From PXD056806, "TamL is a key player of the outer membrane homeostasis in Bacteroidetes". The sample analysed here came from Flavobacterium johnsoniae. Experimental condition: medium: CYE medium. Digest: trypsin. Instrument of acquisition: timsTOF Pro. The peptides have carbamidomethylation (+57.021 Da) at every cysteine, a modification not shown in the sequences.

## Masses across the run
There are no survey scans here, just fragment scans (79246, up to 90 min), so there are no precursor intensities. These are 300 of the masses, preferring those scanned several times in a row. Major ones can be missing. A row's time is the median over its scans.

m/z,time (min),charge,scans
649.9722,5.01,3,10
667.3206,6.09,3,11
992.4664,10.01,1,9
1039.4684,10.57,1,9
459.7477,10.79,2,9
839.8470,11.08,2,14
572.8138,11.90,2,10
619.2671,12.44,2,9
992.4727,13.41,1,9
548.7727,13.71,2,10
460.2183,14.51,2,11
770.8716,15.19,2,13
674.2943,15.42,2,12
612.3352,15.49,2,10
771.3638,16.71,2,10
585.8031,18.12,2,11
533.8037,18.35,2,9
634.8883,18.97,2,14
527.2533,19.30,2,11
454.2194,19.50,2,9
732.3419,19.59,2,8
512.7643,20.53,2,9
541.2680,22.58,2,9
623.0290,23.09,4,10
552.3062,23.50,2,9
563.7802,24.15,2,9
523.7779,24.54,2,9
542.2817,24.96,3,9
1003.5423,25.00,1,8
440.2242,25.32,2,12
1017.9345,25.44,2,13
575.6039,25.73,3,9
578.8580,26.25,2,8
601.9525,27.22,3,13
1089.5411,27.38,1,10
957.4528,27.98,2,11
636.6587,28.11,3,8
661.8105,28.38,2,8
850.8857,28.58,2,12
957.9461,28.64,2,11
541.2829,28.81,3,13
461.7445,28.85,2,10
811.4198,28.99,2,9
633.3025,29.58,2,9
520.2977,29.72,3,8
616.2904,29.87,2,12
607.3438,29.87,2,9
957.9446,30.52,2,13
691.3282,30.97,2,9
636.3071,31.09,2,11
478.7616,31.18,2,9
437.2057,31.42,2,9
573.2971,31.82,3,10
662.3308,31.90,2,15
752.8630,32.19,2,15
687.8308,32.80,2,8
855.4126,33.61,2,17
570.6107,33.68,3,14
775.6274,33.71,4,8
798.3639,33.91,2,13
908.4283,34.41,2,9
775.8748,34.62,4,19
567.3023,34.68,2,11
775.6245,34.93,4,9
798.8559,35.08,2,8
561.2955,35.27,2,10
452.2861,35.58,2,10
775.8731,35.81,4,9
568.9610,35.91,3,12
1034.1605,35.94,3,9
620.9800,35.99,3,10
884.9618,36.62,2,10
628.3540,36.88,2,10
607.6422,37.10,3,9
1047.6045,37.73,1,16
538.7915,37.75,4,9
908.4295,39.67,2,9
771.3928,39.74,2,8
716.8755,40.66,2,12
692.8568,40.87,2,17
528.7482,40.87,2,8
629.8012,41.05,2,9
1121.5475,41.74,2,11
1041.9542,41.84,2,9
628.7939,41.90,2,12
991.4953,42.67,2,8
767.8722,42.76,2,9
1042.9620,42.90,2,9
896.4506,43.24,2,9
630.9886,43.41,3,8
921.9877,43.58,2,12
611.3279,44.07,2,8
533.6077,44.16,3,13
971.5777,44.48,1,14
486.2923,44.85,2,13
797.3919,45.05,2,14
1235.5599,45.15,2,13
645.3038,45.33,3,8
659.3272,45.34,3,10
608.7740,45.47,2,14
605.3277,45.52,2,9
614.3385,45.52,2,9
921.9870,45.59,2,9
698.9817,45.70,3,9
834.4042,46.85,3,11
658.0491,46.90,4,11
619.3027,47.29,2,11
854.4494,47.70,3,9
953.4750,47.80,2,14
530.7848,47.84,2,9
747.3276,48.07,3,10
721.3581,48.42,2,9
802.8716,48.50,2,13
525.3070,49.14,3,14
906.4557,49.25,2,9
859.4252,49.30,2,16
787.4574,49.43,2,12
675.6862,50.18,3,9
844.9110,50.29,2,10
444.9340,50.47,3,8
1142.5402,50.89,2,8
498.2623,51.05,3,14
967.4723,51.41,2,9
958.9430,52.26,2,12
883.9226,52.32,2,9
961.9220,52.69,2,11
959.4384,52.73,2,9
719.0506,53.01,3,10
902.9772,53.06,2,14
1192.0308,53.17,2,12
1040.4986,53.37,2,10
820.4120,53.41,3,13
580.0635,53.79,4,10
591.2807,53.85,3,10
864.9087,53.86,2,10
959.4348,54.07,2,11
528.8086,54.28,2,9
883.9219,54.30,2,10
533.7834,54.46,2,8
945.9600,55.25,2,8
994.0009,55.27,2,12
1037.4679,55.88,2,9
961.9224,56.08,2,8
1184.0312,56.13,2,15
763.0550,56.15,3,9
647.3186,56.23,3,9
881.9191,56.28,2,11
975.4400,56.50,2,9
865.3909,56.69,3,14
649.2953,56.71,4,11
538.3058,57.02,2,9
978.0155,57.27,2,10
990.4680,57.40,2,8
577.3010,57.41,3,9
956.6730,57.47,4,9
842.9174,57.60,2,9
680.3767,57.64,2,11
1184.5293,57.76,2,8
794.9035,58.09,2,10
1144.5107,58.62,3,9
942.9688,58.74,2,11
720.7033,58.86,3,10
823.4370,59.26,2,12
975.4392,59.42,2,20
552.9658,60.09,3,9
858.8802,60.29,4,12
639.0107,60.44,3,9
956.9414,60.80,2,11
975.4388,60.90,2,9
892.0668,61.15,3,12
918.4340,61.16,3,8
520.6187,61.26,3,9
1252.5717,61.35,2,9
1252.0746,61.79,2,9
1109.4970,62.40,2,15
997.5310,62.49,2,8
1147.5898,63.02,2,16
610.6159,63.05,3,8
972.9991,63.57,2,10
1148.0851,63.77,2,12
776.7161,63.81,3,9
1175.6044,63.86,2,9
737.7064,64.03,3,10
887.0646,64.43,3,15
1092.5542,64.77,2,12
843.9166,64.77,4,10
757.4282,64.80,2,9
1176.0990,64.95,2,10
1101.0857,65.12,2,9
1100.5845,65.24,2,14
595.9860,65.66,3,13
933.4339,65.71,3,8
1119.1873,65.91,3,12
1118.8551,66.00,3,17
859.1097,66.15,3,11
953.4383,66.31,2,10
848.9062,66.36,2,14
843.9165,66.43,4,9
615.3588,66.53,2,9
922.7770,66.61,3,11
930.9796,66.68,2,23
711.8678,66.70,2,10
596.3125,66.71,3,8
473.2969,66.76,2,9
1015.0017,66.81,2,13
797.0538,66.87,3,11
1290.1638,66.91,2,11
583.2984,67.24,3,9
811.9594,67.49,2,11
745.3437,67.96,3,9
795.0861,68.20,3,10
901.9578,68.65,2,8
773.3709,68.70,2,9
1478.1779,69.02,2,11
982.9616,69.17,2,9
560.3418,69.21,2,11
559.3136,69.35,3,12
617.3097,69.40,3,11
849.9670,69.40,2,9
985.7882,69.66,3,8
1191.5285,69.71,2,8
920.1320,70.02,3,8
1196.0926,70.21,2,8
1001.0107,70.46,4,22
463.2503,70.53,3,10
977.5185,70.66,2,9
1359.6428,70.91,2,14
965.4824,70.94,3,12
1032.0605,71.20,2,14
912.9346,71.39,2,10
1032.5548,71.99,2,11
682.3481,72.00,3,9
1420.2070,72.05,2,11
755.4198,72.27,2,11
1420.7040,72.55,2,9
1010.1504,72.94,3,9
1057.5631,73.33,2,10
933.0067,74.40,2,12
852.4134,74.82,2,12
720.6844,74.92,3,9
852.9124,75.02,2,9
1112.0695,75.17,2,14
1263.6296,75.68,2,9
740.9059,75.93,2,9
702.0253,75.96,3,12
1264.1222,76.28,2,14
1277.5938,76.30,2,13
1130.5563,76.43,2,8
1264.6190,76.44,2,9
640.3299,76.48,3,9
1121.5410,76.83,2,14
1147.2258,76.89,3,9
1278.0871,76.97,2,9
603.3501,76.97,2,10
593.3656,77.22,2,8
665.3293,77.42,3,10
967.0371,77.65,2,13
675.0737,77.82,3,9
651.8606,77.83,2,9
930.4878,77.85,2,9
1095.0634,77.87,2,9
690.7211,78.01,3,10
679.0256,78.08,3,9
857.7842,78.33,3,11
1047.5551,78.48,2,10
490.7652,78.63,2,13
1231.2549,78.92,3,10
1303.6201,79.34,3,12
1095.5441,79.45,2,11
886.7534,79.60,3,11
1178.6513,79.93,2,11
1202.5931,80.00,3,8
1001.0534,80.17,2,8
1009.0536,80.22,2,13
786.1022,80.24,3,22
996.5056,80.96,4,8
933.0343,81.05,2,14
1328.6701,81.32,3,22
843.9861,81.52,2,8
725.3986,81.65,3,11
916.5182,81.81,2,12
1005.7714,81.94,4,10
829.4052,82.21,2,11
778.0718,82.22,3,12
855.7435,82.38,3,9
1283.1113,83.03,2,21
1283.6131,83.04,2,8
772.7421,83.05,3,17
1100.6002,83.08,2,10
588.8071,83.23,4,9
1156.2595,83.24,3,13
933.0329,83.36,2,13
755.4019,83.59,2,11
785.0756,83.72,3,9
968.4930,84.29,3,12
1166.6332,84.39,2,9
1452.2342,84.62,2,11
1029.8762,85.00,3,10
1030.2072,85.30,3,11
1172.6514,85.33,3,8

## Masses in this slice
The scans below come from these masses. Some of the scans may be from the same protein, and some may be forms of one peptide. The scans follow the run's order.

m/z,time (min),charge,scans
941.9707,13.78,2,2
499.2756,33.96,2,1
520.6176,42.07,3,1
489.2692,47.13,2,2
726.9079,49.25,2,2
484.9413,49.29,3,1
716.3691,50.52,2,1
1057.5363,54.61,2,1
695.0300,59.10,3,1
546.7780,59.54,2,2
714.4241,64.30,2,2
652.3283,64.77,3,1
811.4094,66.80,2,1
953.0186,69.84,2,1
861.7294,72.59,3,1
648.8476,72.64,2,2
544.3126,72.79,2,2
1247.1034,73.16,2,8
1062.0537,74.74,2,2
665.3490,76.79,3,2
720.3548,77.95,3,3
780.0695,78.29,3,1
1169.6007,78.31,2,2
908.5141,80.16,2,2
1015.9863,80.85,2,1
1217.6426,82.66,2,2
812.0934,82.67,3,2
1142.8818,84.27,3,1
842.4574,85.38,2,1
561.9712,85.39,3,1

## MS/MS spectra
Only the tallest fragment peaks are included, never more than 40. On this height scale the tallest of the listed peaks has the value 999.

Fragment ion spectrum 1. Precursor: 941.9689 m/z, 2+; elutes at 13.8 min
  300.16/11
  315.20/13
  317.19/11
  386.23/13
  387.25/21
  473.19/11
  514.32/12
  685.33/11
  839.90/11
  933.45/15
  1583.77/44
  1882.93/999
Best candidate: IADANEAAAQREEQAPAK
Confidence: 0.60
Other possibilities: -
From: Helicase HerA-like C-terminal domain-containing protein (Fjoh_0494, A5FMP5), if the peptide is right
Annotation: 300.16 -> b3+ | 315.20 -> y3+ | 685.33 -> b7+ | 933.45 -> precursor-NH3++ | 1583.77 -> y15+ | 1882.93 -> precursor+

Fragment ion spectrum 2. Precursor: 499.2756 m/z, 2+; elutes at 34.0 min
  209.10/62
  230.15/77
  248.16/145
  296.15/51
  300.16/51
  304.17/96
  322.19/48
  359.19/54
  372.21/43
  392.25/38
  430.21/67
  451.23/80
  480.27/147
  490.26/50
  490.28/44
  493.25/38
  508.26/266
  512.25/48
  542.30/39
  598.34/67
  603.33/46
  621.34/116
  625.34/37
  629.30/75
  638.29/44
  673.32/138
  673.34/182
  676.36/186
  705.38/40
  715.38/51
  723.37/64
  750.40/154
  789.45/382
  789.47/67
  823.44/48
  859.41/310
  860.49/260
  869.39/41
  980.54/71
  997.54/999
Best candidate: HALWIETK
Confidence: 0.99
Other possibilities: -
From: Peptidase family M1 possible nickel uptake system protein (Fjoh_2281, A5FHK8)
Annotation: 209.10 -> b2+ | 230.15 -> y2-H2O+ | 248.16 -> y2+ | 304.17 -> b3-H2O+ | 322.19 -> b3+ | 359.19 -> y3-H2O+ | 480.27 -> a4+ | 490.26 -> b4-H2O+ | 490.28 -> y4+ | 508.26 -> b4+ | 542.30 -> internal LWIE | 603.33 -> b5-H2O+ | 621.34 -> b5+ | 676.36 -> y5+ | 750.40 -> b6+ | 789.45 -> y6+ | 860.49 -> y7+ | 997.54 -> precursor+

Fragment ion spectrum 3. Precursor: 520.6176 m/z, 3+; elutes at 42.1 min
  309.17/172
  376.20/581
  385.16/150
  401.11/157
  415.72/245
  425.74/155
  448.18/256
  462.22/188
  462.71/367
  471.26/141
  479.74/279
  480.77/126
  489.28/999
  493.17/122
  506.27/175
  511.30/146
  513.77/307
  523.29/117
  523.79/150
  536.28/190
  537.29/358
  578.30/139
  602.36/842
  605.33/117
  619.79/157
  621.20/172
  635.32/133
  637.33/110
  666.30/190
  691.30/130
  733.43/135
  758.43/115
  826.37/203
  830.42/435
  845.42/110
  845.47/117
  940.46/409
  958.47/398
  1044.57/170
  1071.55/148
Best candidate: KRPEGFDQLISGGR
Confidence: 0.90
Other possibilities: -
From: UDP-3-O-(3-hydroxymyristoyl) glucosamine N-acyltransferase (Fjoh_2900, A5FFV6)
Annotation: 376.20 -> y4+ | 415.72 -> b7++ | 471.26 -> y5-H2O+ | 479.74 -> b8++ | 489.28 -> y5+ | 511.30 -> b4+ | 536.28 -> b9++ | 602.36 -> y6+ | 830.42 -> b7+ | 940.46 -> b8-H2O+ | 958.47 -> b8+ | 1071.55 -> b9+

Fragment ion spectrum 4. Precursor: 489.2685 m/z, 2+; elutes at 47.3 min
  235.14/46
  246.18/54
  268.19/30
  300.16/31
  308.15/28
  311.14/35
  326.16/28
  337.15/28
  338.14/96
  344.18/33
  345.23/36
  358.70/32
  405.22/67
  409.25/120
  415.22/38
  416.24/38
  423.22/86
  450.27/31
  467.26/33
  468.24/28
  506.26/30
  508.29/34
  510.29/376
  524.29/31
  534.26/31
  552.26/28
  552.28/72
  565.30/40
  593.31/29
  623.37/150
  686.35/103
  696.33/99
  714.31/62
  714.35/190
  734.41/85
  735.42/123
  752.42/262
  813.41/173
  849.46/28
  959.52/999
Best candidate: QPEITYVK
Confidence: 0.99
Other possibilities: -
From: Outer membrane insertion C-terminal signal (SAMN05444388_101865, A0A1M5HI02)
Annotation: 246.18 -> y2+ | 337.15 -> b3-H2O+ | 338.14 -> b3-NH3+ | 344.18 -> internal EIT | 409.25 -> y3+ | 416.24 -> y7-H2O++ | 468.24 -> b4+ | 510.29 -> y4+ | 552.28 -> b5-NH3+ | 623.37 -> y5+ | 714.35 -> b6-H2O+ | 734.41 -> y6-H2O+ | 752.42 -> y6+ | 813.41 -> b7-H2O+ | 849.46 -> y7+

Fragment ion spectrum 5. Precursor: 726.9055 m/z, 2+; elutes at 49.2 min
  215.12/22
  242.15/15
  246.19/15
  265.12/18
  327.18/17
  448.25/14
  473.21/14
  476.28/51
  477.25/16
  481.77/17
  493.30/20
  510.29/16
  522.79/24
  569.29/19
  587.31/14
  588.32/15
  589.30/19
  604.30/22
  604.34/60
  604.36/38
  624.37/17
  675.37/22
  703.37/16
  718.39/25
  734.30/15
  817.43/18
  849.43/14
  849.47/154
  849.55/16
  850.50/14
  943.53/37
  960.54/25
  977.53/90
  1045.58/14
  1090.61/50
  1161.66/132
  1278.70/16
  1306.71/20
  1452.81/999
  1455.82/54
Relative to scan 4, the neutral mass is about 475.27 Da heavier. Recurring here: scan 4's y2+, y4+ and y7+. Shifted by that mass: scan 4's b4+ to 943.53 (b8+ here).
Best candidate: KYALQPEITYVK
Confidence: 0.99
Other possibilities: -
From: Outer membrane insertion C-terminal signal (SAMN05444388_101865, A0A1M5HI02)
Annotation: 246.19 -> y2+ | 476.28 -> b4+ | 510.29 -> y4+ | 522.79 -> b9++ | 587.31 -> b5-NH3+ | 604.30 -> internal PEITY | 604.34 -> b5+ | 703.37 -> internal PEITYV | 718.39 -> precursor-NH3++ | 849.47 -> y7+ | 943.53 -> b8+ | 977.53 -> y8+ | 1090.61 -> y9+ | 1161.66 -> y10+ | 1278.70 -> a11+ | 1306.71 -> b11+ | 1452.81 -> precursor+

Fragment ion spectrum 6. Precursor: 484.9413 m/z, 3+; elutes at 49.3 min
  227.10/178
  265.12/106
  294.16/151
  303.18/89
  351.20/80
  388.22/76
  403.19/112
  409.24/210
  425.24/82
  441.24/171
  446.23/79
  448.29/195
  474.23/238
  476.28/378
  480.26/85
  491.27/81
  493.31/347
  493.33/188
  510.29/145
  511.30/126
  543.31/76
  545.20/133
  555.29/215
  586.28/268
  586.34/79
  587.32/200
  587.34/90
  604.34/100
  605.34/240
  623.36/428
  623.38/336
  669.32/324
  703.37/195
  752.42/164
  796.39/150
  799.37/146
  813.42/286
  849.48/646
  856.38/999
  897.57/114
The same neutral mass as scan 5, in a different charge state and at about the same time. Shared peaks include scan 5's b4+, b5+, y4+ and y7+.
Best candidate: KYALQPEITYVK
Confidence: 0.99
Other possibilities: -
From: Outer membrane insertion C-terminal signal (SAMN05444388_101865, A0A1M5HI02)
Annotation: 294.16 -> b5-NH3++ | 303.18 -> y5-H2O++ | 351.20 -> b6++ | 409.24 -> y3+ | 425.24 -> y7++ | 448.29 -> a4+ | 476.28 -> b4+ | 480.26 -> y8-H2O++ | 510.29 -> y4+ | 586.34 -> b5-H2O+ | 587.32 -> b5-NH3+ | 604.34 -> b5+ | 623.38 -> y5+ | 752.42 -> y6+ | 813.42 -> b7-NH3+ | 849.48 -> y7+

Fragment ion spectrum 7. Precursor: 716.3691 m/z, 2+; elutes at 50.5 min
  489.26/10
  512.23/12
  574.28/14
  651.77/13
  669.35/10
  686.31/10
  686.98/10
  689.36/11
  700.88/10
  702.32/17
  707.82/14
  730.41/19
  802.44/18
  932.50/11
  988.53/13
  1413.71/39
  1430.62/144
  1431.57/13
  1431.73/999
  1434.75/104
Best candidate: RPEGFDQLISGGR
Confidence: 0.60
Other possibilities: -
From: UDP-3-O-(3-hydroxymyristoyl) glucosamine N-acyltransferase (Fjoh_2900, A5FFV6), if the peptide is right
Annotation: 702.32 -> b6+ | 730.41 -> y7+ | 1431.73 -> precursor+

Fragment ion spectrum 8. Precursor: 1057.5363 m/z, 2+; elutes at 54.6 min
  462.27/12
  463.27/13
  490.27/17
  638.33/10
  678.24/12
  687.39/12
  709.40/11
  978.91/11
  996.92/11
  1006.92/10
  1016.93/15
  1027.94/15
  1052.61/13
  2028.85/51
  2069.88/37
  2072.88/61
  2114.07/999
Best candidate: VINYITEEGKEEIAASYGK
Confidence: 0.60
Other possibilities: -
From: Helicase HerA-like C-terminal domain-containing protein (Fjoh_0494, A5FMP5), if the peptide is right
Annotation: 462.27 -> a4+ | 490.27 -> b4+ | 709.40 -> y7+ | 2114.07 -> precursor+

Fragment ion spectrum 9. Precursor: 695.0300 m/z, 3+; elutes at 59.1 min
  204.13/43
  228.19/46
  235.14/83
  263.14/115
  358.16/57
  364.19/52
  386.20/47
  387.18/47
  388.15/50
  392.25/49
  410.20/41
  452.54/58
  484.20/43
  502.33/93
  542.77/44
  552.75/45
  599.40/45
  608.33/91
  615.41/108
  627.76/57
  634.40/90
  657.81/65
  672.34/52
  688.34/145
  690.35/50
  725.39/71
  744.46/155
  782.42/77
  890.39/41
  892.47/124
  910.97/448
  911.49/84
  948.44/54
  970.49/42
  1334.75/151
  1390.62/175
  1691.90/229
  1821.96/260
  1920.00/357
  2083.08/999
Best candidate: YVEEIDRESAFEILNKK
Confidence: 0.99
Other possibilities: -
From: Helicase HerA-like C-terminal domain-containing protein (Fjoh_0494, A5FMP5)
Annotation: 235.14 -> a2+ | 263.14 -> b2+ | 358.16 -> internal VEE | 364.19 -> a3+ | 502.33 -> y4+ | 552.75 -> b9-NH3++ | 615.41 -> y5+ | 725.39 -> y12++ | 744.46 -> y6+ | 910.97 -> y15++ | 1334.75 -> y11+ | 1691.90 -> y14+ | 1920.00 -> y16+ | 2083.08 -> precursor+

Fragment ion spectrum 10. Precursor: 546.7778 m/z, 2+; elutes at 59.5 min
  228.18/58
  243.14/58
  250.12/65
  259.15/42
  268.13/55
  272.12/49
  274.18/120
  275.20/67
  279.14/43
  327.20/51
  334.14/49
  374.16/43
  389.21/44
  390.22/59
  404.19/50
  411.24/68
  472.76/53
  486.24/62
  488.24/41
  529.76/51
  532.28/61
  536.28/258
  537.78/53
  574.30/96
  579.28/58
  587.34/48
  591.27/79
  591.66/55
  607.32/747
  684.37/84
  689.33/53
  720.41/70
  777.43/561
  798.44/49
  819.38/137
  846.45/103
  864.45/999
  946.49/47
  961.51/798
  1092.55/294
Best candidate: MPSGLAFDVR
Confidence: 0.99
Other possibilities: -
From: Outer membrane insertion C-terminal signal (SAMN05444388_101865, A0A1M5HI02)
Annotation: 274.18 -> y2+ | 334.14 -> internal AFD | 389.21 -> y3+ | 486.24 -> b5+ | 536.28 -> y4+ | 537.78 -> precursor-H2O++ | 607.32 -> y5+ | 720.41 -> y6+ | 777.43 -> y7+ | 819.38 -> b8+ | 846.45 -> y8-H2O+ | 864.45 -> y8+ | 961.51 -> y9+ | 1092.55 -> precursor+

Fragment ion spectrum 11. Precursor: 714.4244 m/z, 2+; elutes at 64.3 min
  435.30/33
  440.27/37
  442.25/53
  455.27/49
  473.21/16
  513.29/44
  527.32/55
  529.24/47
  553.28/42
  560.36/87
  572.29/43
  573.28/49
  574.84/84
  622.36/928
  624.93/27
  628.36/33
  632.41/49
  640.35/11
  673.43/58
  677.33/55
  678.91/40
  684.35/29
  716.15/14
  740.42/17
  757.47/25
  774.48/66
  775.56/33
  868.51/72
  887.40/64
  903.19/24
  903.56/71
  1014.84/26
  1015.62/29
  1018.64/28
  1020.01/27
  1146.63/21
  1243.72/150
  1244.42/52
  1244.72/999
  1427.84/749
Best candidate: ALPMIQTIGSLKR
Confidence: 0.99
Other possibilities: -
From: Glycine C-acetyltransferase (SAMN05444388_105165, A0A1M5NXX2)
Annotation: 455.27 -> internal LPMI | 622.36 -> y11++ | 673.43 -> y6+ | 678.91 -> y12++ | 757.47 -> y7-NH3+ | 774.48 -> y7+ | 868.51 -> b8+ | 1015.62 -> y9+ | 1243.72 -> y11+ | 1427.84 -> precursor+

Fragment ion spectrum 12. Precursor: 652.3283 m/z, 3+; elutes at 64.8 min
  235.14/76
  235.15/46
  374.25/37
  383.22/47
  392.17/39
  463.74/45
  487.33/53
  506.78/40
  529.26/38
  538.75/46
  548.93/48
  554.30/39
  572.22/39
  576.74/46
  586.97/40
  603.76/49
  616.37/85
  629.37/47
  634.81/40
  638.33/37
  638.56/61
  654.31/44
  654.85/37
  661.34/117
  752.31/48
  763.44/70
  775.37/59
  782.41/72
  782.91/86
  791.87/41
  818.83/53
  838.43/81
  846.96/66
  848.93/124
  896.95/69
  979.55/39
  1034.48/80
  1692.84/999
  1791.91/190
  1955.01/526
Compared with scan 9, the neutral mass is about 128.11 Da lighter. Shifted by that mass, divided by the ion's charge: that scan's y6+ to 616.37 (y5+ here), y12++ to 661.34 (y11++ here), y16+ to 1791.91 (y15+ here).
Best candidate: YVEEIDRESAFEILNK
Confidence: 0.99
Other possibilities: -
From: Helicase HerA-like C-terminal domain-containing protein (Fjoh_0494, A5FMP5)
Annotation: 235.14 -> a2+ | 487.33 -> y4+ | 616.37 -> y5+ | 661.34 -> y11++ | 763.44 -> y6+ | 782.41 -> y13++ | 782.91 -> y13++ isotope | 1034.48 -> b8+ | 1692.84 -> y14+ | 1791.91 -> y15+

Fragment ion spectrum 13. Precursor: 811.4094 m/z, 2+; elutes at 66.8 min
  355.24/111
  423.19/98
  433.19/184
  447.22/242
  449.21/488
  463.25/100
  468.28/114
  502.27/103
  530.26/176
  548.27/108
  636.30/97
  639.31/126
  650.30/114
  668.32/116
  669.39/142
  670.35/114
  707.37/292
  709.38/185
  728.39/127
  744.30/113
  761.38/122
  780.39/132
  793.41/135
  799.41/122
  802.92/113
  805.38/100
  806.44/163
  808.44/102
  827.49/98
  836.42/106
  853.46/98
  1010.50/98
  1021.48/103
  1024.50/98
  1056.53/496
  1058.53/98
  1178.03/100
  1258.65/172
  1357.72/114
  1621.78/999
Best candidate: TYTTVSYVIFEGNK
Confidence: 0.90
Other possibilities: -
From: Uncharacterized protein (Fjoh_2444, A5FH42)
Annotation: 447.22 -> y4+ | 449.21 -> b4-H2O+ | 548.27 -> b5-H2O+ | 670.35 -> y12-H2O++ | 707.37 -> y6+ | 806.44 -> y7+ | 1010.50 -> b9-H2O+ | 1056.53 -> y9+ | 1357.72 -> y12+

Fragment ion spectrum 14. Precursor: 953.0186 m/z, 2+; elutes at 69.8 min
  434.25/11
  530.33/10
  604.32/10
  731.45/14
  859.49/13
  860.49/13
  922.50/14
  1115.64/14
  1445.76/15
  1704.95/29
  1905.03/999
Best candidate: AELFLDTQKESIILER
Confidence: 0.90
Other possibilities: -
From: Uncharacterized protein (Fjoh_2444, A5FH42)
Annotation: 530.33 -> y4+ | 859.49 -> y7+ | 860.49 -> y7+ isotope | 1115.64 -> y9+ | 1704.95 -> y14+ | 1905.03 -> precursor+

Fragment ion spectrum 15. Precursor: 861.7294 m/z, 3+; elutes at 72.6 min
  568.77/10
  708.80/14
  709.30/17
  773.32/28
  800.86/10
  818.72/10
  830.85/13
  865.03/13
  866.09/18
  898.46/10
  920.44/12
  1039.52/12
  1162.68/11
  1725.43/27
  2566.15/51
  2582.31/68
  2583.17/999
Best candidate: MMSGHTTYHEQLENELAAFVM[+15.9949]K
Confidence: 0.55
Other possibilities: -
From: a variant or close relative of Glycine C-acetyltransferase (SAMN05444388_105165, A0A1M5NXX2), if the peptide is right
Annotation: 708.80 -> b12++ | 709.30 -> b12++ isotope | 773.32 -> b13++ | 2583.17 -> precursor+

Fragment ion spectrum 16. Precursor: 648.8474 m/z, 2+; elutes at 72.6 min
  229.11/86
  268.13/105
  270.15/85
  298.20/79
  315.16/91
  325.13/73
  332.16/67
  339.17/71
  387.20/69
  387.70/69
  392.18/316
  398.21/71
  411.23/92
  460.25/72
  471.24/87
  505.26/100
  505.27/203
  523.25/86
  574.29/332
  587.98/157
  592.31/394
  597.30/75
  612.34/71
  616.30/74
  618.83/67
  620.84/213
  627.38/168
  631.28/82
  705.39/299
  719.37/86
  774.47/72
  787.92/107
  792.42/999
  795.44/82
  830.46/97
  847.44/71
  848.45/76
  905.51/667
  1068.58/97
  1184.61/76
Best candidate: LDYLSLSMINK
Confidence: 0.99
Other possibilities: -
From: Outer membrane insertion C-terminal signal (SAMN05444388_101865, A0A1M5HI02)
Annotation: 229.11 -> b2+ | 392.18 -> b3+ | 505.27 -> b4+ | 574.29 -> b5-H2O+ | 592.31 -> b5+ | 705.39 -> b6+ | 792.42 -> b7+ | 905.51 -> y8+ | 1068.58 -> y9+

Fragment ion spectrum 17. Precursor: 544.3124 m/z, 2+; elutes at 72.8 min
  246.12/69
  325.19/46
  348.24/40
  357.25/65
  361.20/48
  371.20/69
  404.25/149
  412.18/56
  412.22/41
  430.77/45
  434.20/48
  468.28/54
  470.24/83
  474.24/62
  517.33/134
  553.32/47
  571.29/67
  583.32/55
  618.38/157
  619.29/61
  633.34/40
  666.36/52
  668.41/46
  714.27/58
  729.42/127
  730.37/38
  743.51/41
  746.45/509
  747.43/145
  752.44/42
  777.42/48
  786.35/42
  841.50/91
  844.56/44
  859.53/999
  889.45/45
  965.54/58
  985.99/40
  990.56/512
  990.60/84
Best candidate: PMIQTIGSLK
Confidence: 0.99
Other possibilities: -
From: Glycine C-acetyltransferase (SAMN05444388_105165, A0A1M5NXX2)
Annotation: 404.25 -> y4+ | 470.24 -> b4+ | 474.24 -> internal MIQT | 517.33 -> y5+ | 571.29 -> b5+ | 618.38 -> y6+ | 666.36 -> b6-H2O+ | 729.42 -> y7-NH3+ | 746.45 -> y7+ | 841.50 -> y8-H2O+ | 859.53 -> y8+ | 990.56 -> y9+

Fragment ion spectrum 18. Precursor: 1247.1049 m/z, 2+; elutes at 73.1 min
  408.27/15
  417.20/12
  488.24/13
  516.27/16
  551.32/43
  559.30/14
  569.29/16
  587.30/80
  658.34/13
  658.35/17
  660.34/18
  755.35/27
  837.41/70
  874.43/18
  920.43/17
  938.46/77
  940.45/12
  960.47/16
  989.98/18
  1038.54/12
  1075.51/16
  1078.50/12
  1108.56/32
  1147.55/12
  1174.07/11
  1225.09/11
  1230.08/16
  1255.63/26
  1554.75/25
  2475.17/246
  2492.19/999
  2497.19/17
Best candidate: unknown
Some peaks fit a peptide that may have been co-isolated: VTTDVAANTSNYFAVTGDNGSLFK, 2+, precursor 1246.60. Ions: 417.20 -> b4+ | 516.27 -> b5+ | 551.32 -> y5+ | 587.30 -> b6+ | 658.34 -> b7+ | 837.41 -> y8+ | 938.46 -> y9+ | 960.47 -> b10+ | 1108.56 -> y11+ | 1255.63 -> y12+ | 1554.75 -> b15+

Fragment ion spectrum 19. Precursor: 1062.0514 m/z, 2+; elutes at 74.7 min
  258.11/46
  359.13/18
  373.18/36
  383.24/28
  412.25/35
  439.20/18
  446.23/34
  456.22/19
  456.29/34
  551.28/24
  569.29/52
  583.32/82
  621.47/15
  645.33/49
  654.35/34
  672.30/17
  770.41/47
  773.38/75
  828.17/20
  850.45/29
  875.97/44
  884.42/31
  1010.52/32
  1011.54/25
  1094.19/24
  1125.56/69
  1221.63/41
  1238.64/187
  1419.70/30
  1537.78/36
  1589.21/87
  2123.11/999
Best candidate: GDSITLGGAILDGEAVAEAHVK
Confidence: 0.90
Other possibilities: -
From: Helicase HerA-like C-terminal domain-containing protein (Fjoh_0494, A5FMP5)
Annotation: 373.18 -> b4+ | 383.24 -> y3+ | 569.29 -> b6-H2O+ | 583.32 -> y5+ | 654.35 -> y6+ | 875.97 -> y18++ | 1010.52 -> y10+ | 1125.56 -> y11+ | 1221.63 -> y12-NH3+ | 1238.64 -> y12+

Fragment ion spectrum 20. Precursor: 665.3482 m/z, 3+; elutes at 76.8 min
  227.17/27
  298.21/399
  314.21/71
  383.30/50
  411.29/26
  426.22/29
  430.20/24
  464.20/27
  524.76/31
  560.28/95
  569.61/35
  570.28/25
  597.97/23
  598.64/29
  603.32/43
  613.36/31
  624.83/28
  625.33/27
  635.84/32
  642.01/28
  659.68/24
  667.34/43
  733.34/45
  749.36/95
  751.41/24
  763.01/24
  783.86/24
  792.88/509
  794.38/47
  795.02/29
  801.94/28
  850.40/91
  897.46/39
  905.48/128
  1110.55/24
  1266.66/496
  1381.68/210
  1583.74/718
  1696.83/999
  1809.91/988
Best candidate: ALLISDDPFRDFNTLTR
Confidence: 0.90
Other possibilities: -
From: UDP-3-O-(3-hydroxymyristoyl) glucosamine N-acyltransferase (Fjoh_2900, A5FFV6)
Annotation: 227.17 -> internal LL | 298.21 -> b3+ | 314.21 -> internal LIS | 613.36 -> b6+ | 624.83 -> y10-H2O++ | 625.33 -> y10-NH3++ | 659.68 -> precursor-NH3+++ | 751.41 -> y6+ | 783.86 -> y13-NH3++ | 1266.66 -> y10+ | 1381.68 -> y11+ | 1583.74 -> y13+ | 1696.83 -> y14+ | 1809.91 -> y15+

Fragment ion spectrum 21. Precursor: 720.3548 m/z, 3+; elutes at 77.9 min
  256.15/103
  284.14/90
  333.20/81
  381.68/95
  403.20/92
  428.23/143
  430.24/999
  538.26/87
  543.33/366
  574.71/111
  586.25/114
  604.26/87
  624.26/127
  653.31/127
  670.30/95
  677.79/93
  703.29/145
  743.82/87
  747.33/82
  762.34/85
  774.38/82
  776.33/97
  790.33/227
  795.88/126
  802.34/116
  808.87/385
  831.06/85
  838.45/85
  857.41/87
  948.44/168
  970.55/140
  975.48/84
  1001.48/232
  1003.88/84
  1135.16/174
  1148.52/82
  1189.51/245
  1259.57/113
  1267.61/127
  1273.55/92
Best candidate: KSEGDSWINGDWQLIPWK
Confidence: 0.90
Other possibilities: -
From: Uncharacterized protein (Fjoh_2444, A5FH42)
Annotation: 256.15 -> internal PW-CO | 284.14 -> internal PW | 333.20 -> y2+ | 430.24 -> y3+ | 543.33 -> y4+ | 586.25 -> b6-H2O+ | 604.26 -> b6+ | 743.82 -> b13-NH3++ | 762.34 -> a7+ | 790.33 -> b7+ | 808.87 -> b14++ | 970.55 -> y7+ | 1189.51 -> b11+

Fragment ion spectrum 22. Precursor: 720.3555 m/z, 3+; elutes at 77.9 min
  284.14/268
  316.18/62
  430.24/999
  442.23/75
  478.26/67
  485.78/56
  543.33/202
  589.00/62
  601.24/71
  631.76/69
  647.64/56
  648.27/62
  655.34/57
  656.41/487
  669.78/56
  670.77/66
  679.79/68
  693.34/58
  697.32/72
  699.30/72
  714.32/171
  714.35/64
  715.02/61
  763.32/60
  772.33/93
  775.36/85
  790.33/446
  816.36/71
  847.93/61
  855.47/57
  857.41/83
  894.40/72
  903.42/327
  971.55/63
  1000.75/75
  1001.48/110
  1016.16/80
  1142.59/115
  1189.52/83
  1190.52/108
The same precursor as scan 21 and at about the same time. Shared peaks include scan 21's b7+, b11+, y3+ and y4+.
Best candidate: KSEGDSWINGDWQLIPWK
Confidence: 0.90
Other possibilities: -
From: Uncharacterized protein (Fjoh_2444, A5FH42)
Annotation: 284.14 -> internal PW | 430.24 -> y3+ | 485.78 -> y7++ | 543.33 -> y4+ | 656.41 -> y5+ | 679.79 -> b12-NH3++ | 714.35 -> precursor-H2O+++ | 772.33 -> b7-H2O+ | 790.33 -> b7+ | 903.42 -> b8+ | 1142.59 -> y9+ | 1189.52 -> b11+ | 1190.52 -> b11+ isotope

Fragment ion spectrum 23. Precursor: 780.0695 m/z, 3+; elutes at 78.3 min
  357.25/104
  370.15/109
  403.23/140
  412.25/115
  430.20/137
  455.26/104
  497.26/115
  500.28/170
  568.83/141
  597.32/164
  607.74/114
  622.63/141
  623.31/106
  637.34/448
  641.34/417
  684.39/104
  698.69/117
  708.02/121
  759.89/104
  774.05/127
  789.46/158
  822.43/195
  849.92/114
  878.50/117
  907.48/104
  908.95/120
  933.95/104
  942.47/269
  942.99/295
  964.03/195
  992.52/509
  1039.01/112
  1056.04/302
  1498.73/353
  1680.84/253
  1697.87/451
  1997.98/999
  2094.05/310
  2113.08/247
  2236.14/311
Best candidate: NILNWSLNDYLGLANHPEVR
Confidence: 0.90
Other possibilities: -
From: Glycine C-acetyltransferase (SAMN05444388_105165, A0A1M5NXX2)
Annotation: 403.23 -> y3+ | 455.26 -> b4+ | 500.28 -> y4+ | 637.34 -> y5+ | 641.34 -> b5+ | 774.05 -> precursor-H2O+++ | 822.43 -> y7+ | 933.95 -> y16-NH3++ | 942.47 -> y16++ | 992.52 -> y9+ | 1056.04 -> y18++ | 1680.84 -> y15-NH3+ | 1697.87 -> y15+ | 1997.98 -> y17+ | 2094.05 -> y18-NH3+

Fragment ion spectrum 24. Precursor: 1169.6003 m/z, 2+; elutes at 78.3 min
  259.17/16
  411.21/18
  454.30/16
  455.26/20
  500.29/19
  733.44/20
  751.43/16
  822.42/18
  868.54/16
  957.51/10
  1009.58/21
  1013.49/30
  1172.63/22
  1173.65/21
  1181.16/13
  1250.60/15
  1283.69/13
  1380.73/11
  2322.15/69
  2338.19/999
The same neutral mass as scan 23, at another charge and at about the same time. The peaks in common include that scan's b4+, y4+ and y7+.
Best candidate: NILNWSLNDYLGLANHPEVR
Confidence: 0.60
Other possibilities: -
From: Glycine C-acetyltransferase (SAMN05444388_105165, A0A1M5NXX2), if the peptide is right
Annotation: 455.26 -> b4+ | 500.29 -> y4+ | 822.42 -> y7+ | 2338.19 -> precursor+

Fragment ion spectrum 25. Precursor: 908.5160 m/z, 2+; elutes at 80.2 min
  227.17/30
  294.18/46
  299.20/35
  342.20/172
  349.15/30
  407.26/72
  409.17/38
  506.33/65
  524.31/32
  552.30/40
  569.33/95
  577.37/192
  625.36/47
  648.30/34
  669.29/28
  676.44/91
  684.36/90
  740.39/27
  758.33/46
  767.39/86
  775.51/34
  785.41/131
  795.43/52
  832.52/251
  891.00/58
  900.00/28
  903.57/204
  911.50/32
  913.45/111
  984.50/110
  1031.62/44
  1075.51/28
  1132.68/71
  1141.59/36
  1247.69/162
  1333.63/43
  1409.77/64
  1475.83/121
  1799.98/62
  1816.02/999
Best candidate: ILDLNDTQAGVVAVIFK
Confidence: 0.99
Other possibilities: -
From: Helicase HerA-like C-terminal domain-containing protein (Fjoh_0494, A5FMP5)
Annotation: 294.18 -> y2+ | 342.20 -> b3+ | 407.26 -> y3+ | 506.33 -> y4+ | 552.30 -> b5-NH3+ | 569.33 -> b5+ | 577.37 -> y5+ | 676.44 -> y6+ | 684.36 -> b6+ | 767.39 -> b7-H2O+ | 775.51 -> y7+ | 785.41 -> b7+ | 795.43 -> y15++ | 832.52 -> y8+ | 900.00 -> precursor-NH3++ | 903.57 -> y9+ | 913.45 -> b8+ | 984.50 -> b9+ | 1031.62 -> y10+ | 1132.68 -> y11+ | 1247.69 -> y12+ | 1409.77 -> b14+ | 1816.02 -> precursor+

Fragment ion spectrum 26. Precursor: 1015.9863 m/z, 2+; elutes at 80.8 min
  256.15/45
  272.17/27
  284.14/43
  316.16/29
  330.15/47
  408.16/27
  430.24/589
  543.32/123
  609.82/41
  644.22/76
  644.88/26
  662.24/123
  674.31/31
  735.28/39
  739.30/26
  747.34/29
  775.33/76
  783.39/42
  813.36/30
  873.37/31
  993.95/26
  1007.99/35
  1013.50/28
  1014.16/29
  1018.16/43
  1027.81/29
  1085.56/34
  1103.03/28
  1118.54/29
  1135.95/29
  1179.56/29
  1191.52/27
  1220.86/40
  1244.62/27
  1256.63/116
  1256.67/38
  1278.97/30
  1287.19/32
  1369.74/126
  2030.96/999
Relative to scan 21, the neutral mass is about 128.08 Da lighter. The peaks in common include that scan's y3+ and y4+. Shifted by that mass: that scan's b7+ to 662.24 (b6+ here).
Best candidate: SEGDSWINGDWQLIPWK
Confidence: 0.90
Other possibilities: -
From: Uncharacterized protein (Fjoh_2444, A5FH42)
Annotation: 316.16 -> y2-NH3+ | 430.24 -> y3+ | 543.32 -> y4+ | 644.22 -> b6-H2O+ | 662.24 -> b6+ | 775.33 -> b7+ | 1085.56 -> y8+ | 1256.63 -> y10+ | 1369.74 -> y11+

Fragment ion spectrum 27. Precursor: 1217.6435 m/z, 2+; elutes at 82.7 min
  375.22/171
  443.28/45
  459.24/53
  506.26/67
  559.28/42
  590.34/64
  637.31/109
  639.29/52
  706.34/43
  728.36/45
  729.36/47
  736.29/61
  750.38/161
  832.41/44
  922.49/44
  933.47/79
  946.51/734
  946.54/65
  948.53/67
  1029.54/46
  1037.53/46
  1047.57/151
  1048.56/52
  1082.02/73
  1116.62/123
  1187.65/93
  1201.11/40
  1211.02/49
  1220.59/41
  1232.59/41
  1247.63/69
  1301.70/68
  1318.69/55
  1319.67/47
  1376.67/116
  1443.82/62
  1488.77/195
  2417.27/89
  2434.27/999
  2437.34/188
Best candidate: TIQVFSEQLSNAGIPVLMMDIK
Confidence: 0.90
Other possibilities: -
From: Helicase HerA-like C-terminal domain-containing protein (Fjoh_0494, A5FMP5)
Annotation: 375.22 -> y3+ | 506.26 -> y4+ | 637.31 -> y5+ | 750.38 -> y6+ | 933.47 -> b8+ | 946.51 -> y8+ | 1116.62 -> y10+ | 1187.65 -> y11+ | 1247.63 -> b11+ | 1301.70 -> y12+ | 1488.77 -> b14+ | 2434.27 -> precursor+

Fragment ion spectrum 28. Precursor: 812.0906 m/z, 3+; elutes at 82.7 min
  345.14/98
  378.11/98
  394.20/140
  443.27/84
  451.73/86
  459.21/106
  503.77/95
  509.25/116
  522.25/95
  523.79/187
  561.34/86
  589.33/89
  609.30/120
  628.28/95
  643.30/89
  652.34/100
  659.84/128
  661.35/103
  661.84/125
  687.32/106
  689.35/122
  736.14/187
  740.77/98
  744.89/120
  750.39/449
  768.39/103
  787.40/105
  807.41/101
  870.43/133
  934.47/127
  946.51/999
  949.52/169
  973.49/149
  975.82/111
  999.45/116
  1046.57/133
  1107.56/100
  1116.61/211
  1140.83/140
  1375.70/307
Same neutral mass as scan 27, at another charge and at about the same time. The peaks in common include that scan's y6+, y8+ and y10+.
Best candidate: TIQVFSEQLSNAGIPVLMMDIK
Confidence: 0.90
Other possibilities: -
From: Helicase HerA-like C-terminal domain-containing protein (Fjoh_0494, A5FMP5)
Annotation: 345.14 -> internal SEQ | 378.11 -> internal MMD | 561.34 -> a5+ | 589.33 -> b5+ | 687.32 -> internal PVLMMD | 750.39 -> y6+ | 787.40 -> b7-H2O+ | 946.51 -> y8+ | 1046.57 -> b9+ | 1116.61 -> y10+ | 1375.70 -> b13+

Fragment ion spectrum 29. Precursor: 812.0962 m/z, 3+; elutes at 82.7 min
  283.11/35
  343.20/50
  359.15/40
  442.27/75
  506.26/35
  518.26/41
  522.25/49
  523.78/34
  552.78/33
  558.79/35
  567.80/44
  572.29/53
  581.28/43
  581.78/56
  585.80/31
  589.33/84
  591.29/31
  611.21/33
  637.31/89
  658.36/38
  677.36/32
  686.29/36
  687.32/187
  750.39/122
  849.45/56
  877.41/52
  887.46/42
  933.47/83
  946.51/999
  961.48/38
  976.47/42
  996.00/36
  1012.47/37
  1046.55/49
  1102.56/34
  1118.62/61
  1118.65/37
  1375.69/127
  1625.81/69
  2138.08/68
Same neutral mass as scan 27, in a different charge state and at about the same time. Shared peaks include that scan's b8+, y4+, y5+, y6+ and y8+.
Best candidate: TIQVFSEQLSNAGIPVLMMDIK
Confidence: 0.99
Other possibilities: -
From: Helicase HerA-like C-terminal domain-containing protein (Fjoh_0494, A5FMP5)
Annotation: 343.20 -> b3+ | 442.27 -> b4+ | 506.26 -> y4+ | 572.29 -> internal PVLMM | 589.33 -> b5+ | 637.31 -> y5+ | 658.36 -> b6-H2O+ | 687.32 -> internal PVLMMD | 750.39 -> y6+ | 849.45 -> y7+ | 933.47 -> b8+ | 946.51 -> y8+ | 1046.55 -> b9+ | 1375.69 -> b13+

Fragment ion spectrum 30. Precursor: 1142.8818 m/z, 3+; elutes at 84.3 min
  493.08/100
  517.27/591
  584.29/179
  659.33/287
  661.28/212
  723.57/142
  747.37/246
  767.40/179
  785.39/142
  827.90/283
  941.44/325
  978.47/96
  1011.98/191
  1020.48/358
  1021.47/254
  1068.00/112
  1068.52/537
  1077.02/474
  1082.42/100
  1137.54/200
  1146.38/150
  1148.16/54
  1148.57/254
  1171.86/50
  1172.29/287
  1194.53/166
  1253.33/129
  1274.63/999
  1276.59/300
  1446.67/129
Best candidate: GFNIGDTNTCITPVYLEGSIPEAMVMVNDLR
Confidence: 0.60
Other possibilities: -
From: Glycine C-acetyltransferase (SAMN05444388_105165, A0A1M5NXX2), if the peptide is right
Annotation: 517.27 -> y4+ | 747.37 -> y6+ | 1274.63 -> y11+

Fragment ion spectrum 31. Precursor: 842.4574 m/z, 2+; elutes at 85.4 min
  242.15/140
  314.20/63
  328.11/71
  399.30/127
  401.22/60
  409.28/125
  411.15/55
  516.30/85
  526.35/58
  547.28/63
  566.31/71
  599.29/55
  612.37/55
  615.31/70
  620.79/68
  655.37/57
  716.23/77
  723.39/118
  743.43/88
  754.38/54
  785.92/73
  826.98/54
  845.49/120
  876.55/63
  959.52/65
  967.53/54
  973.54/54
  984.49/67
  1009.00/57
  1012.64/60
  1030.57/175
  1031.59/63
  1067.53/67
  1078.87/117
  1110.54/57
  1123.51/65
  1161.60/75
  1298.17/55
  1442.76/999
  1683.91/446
Best candidate: IQPSDIGQMVVDLLR
Confidence: 0.90
Other possibilities: -
From: Short-chain dehydrogenase/reductase SDR (Fjoh_3826, A5FD86)
Annotation: 242.15 -> b2+ | 785.92 -> y14++ | 845.49 -> y7+ | 973.54 -> y8+ | 1030.57 -> y9+ | 1442.76 -> y13+ | 1683.91 -> precursor+

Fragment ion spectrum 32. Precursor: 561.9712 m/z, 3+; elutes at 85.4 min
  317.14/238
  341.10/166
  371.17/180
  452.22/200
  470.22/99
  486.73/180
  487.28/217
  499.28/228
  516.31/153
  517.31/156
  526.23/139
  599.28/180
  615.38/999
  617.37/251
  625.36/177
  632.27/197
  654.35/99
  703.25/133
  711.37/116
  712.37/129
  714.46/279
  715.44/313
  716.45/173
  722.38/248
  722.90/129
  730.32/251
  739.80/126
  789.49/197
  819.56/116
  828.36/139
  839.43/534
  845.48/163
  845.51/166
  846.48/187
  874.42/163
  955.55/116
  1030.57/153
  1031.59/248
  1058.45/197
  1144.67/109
Best candidate: IQPSDIGQMVVDLLR
Confidence: 0.90
Other possibilities: -
From: Short-chain dehydrogenase/reductase SDR (Fjoh_3826, A5FD86)
Annotation: 487.28 -> y8++ | 499.28 -> y4-NH3+ | 615.38 -> y5+ | 654.35 -> b6+ | 711.37 -> b7+ | 714.46 -> y6+ | 839.43 -> b8+ | 845.51 -> y7+ | 955.55 -> y8-H2O+ | 1030.57 -> y9+

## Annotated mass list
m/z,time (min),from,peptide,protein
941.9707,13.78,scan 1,IADANEAAAQREEQAPAK (uncertain),"Helicase HerA-like C-terminal domain-containing protein (A5FMP5), if the peptide is right"
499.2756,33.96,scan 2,HALWIETK,Peptidase family M1 possible nickel uptake system protein (A5FHK8)
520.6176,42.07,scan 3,KRPEGFDQLISGGR,UDP-3-O-(3-hydroxymyristoyl) glucosamine N-acyltransferase (A5FFV6)
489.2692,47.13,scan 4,QPEITYVK,Outer membrane insertion C-terminal signal (A0A1M5HI02)
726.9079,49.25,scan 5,KYALQPEITYVK,Outer membrane insertion C-terminal signal (A0A1M5HI02)
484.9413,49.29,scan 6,KYALQPEITYVK,Outer membrane insertion C-terminal signal (A0A1M5HI02)
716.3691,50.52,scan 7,RPEGFDQLISGGR (uncertain),"UDP-3-O-(3-hydroxymyristoyl) glucosamine N-acyltransferase (A5FFV6), if the peptide is right"
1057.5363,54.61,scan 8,VINYITEEGKEEIAASYGK (uncertain),"Helicase HerA-like C-terminal domain-containing protein (A5FMP5), if the peptide is right"
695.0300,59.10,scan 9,YVEEIDRESAFEILNKK,Helicase HerA-like C-terminal domain-containing protein (A5FMP5)
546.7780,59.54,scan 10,MPSGLAFDVR,Outer membrane insertion C-terminal signal (A0A1M5HI02)
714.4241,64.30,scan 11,ALPMIQTIGSLKR,Glycine C-acetyltransferase (A0A1M5NXX2)
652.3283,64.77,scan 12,YVEEIDRESAFEILNK,Helicase HerA-like C-terminal domain-containing protein (A5FMP5)
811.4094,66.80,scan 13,TYTTVSYVIFEGNK,Uncharacterized protein (A5FH42)
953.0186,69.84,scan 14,AELFLDTQKESIILER,Uncharacterized protein (A5FH42)
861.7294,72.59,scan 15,MMSGHTTYHEQLENELAAFVM[+15.9949]K (uncertain),"a variant or close relative of Glycine C-acetyltransferase (A0A1M5NXX2), if the peptide is right"
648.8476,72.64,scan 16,LDYLSLSMINK,Outer membrane insertion C-terminal signal (A0A1M5HI02)
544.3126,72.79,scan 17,PMIQTIGSLK,Glycine C-acetyltransferase (A0A1M5NXX2)
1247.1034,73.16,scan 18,no label,-
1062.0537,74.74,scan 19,GDSITLGGAILDGEAVAEAHVK,Helicase HerA-like C-terminal domain-containing protein (A5FMP5)
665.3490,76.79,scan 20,ALLISDDPFRDFNTLTR,UDP-3-O-(3-hydroxymyristoyl) glucosamine N-acyltransferase (A5FFV6)
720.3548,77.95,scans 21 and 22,KSEGDSWINGDWQLIPWK,Uncharacterized protein (A5FH42)
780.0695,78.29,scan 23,NILNWSLNDYLGLANHPEVR,Glycine C-acetyltransferase (A0A1M5NXX2)
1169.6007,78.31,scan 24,NILNWSLNDYLGLANHPEVR (uncertain),"Glycine C-acetyltransferase (A0A1M5NXX2), if the peptide is right"
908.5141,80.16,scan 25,ILDLNDTQAGVVAVIFK,Helicase HerA-like C-terminal domain-containing protein (A5FMP5)
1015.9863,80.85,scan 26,SEGDSWINGDWQLIPWK,Uncharacterized protein (A5FH42)
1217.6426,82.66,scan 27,TIQVFSEQLSNAGIPVLMMDIK,Helicase HerA-like C-terminal domain-containing protein (A5FMP5)
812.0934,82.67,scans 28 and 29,TIQVFSEQLSNAGIPVLMMDIK,Helicase HerA-like C-terminal domain-containing protein (A5FMP5)
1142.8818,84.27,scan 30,GFNIGDTNTCITPVYLEGSIPEAMVMVNDLR (uncertain),"Glycine C-acetyltransferase (A0A1M5NXX2), if the peptide is right"
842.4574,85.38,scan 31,IQPSDIGQMVVDLLR,Short-chain dehydrogenase/reductase SDR (A5FD86)
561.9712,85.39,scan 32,IQPSDIGQMVVDLLR,Short-chain dehydrogenase/reductase SDR (A5FD86)

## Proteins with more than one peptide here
- Scans 3 and 20: 2 peptides of UDP-3-O-(3-hydroxymyristoyl) glucosamine N-acyltransferase (Fjoh_2900, A5FFV6). These scans cover residues 75-91 and 166-179 of its 309 residues. Scan 7 may belong here too.
- Scans 4, 5, 6, 10 and 16: 4 peptides of Outer membrane insertion C-terminal signal (SAMN05444388_101865, A0A1M5HI02). These scans cover residues 62-73, 100-110 and 152-161 of its 205 residues.
- Scans 9, 12, 19, 25, 27, 28 and 29: 5 peptides of Helicase HerA-like C-terminal domain-containing protein (Fjoh_0494, A5FMP5). These scans cover residues 19-40, 63-84, 146-162 and 432-448 of its 505 residues. Scans 1 and 8 may belong here too.
- Scans 11, 17 and 23: 3 peptides of Glycine C-acetyltransferase (SAMN05444388_105165, A0A1M5NXX2). These scans cover residues 46-65 and 282-294 of its 419 residues. Scans 15, 24 and 30 may belong here too.
- Scans 13, 14, 21, 22 and 26: 4 peptides of Uncharacterized protein (Fjoh_2444, A5FH42). These scans cover residues 75-122 of its 137 residues.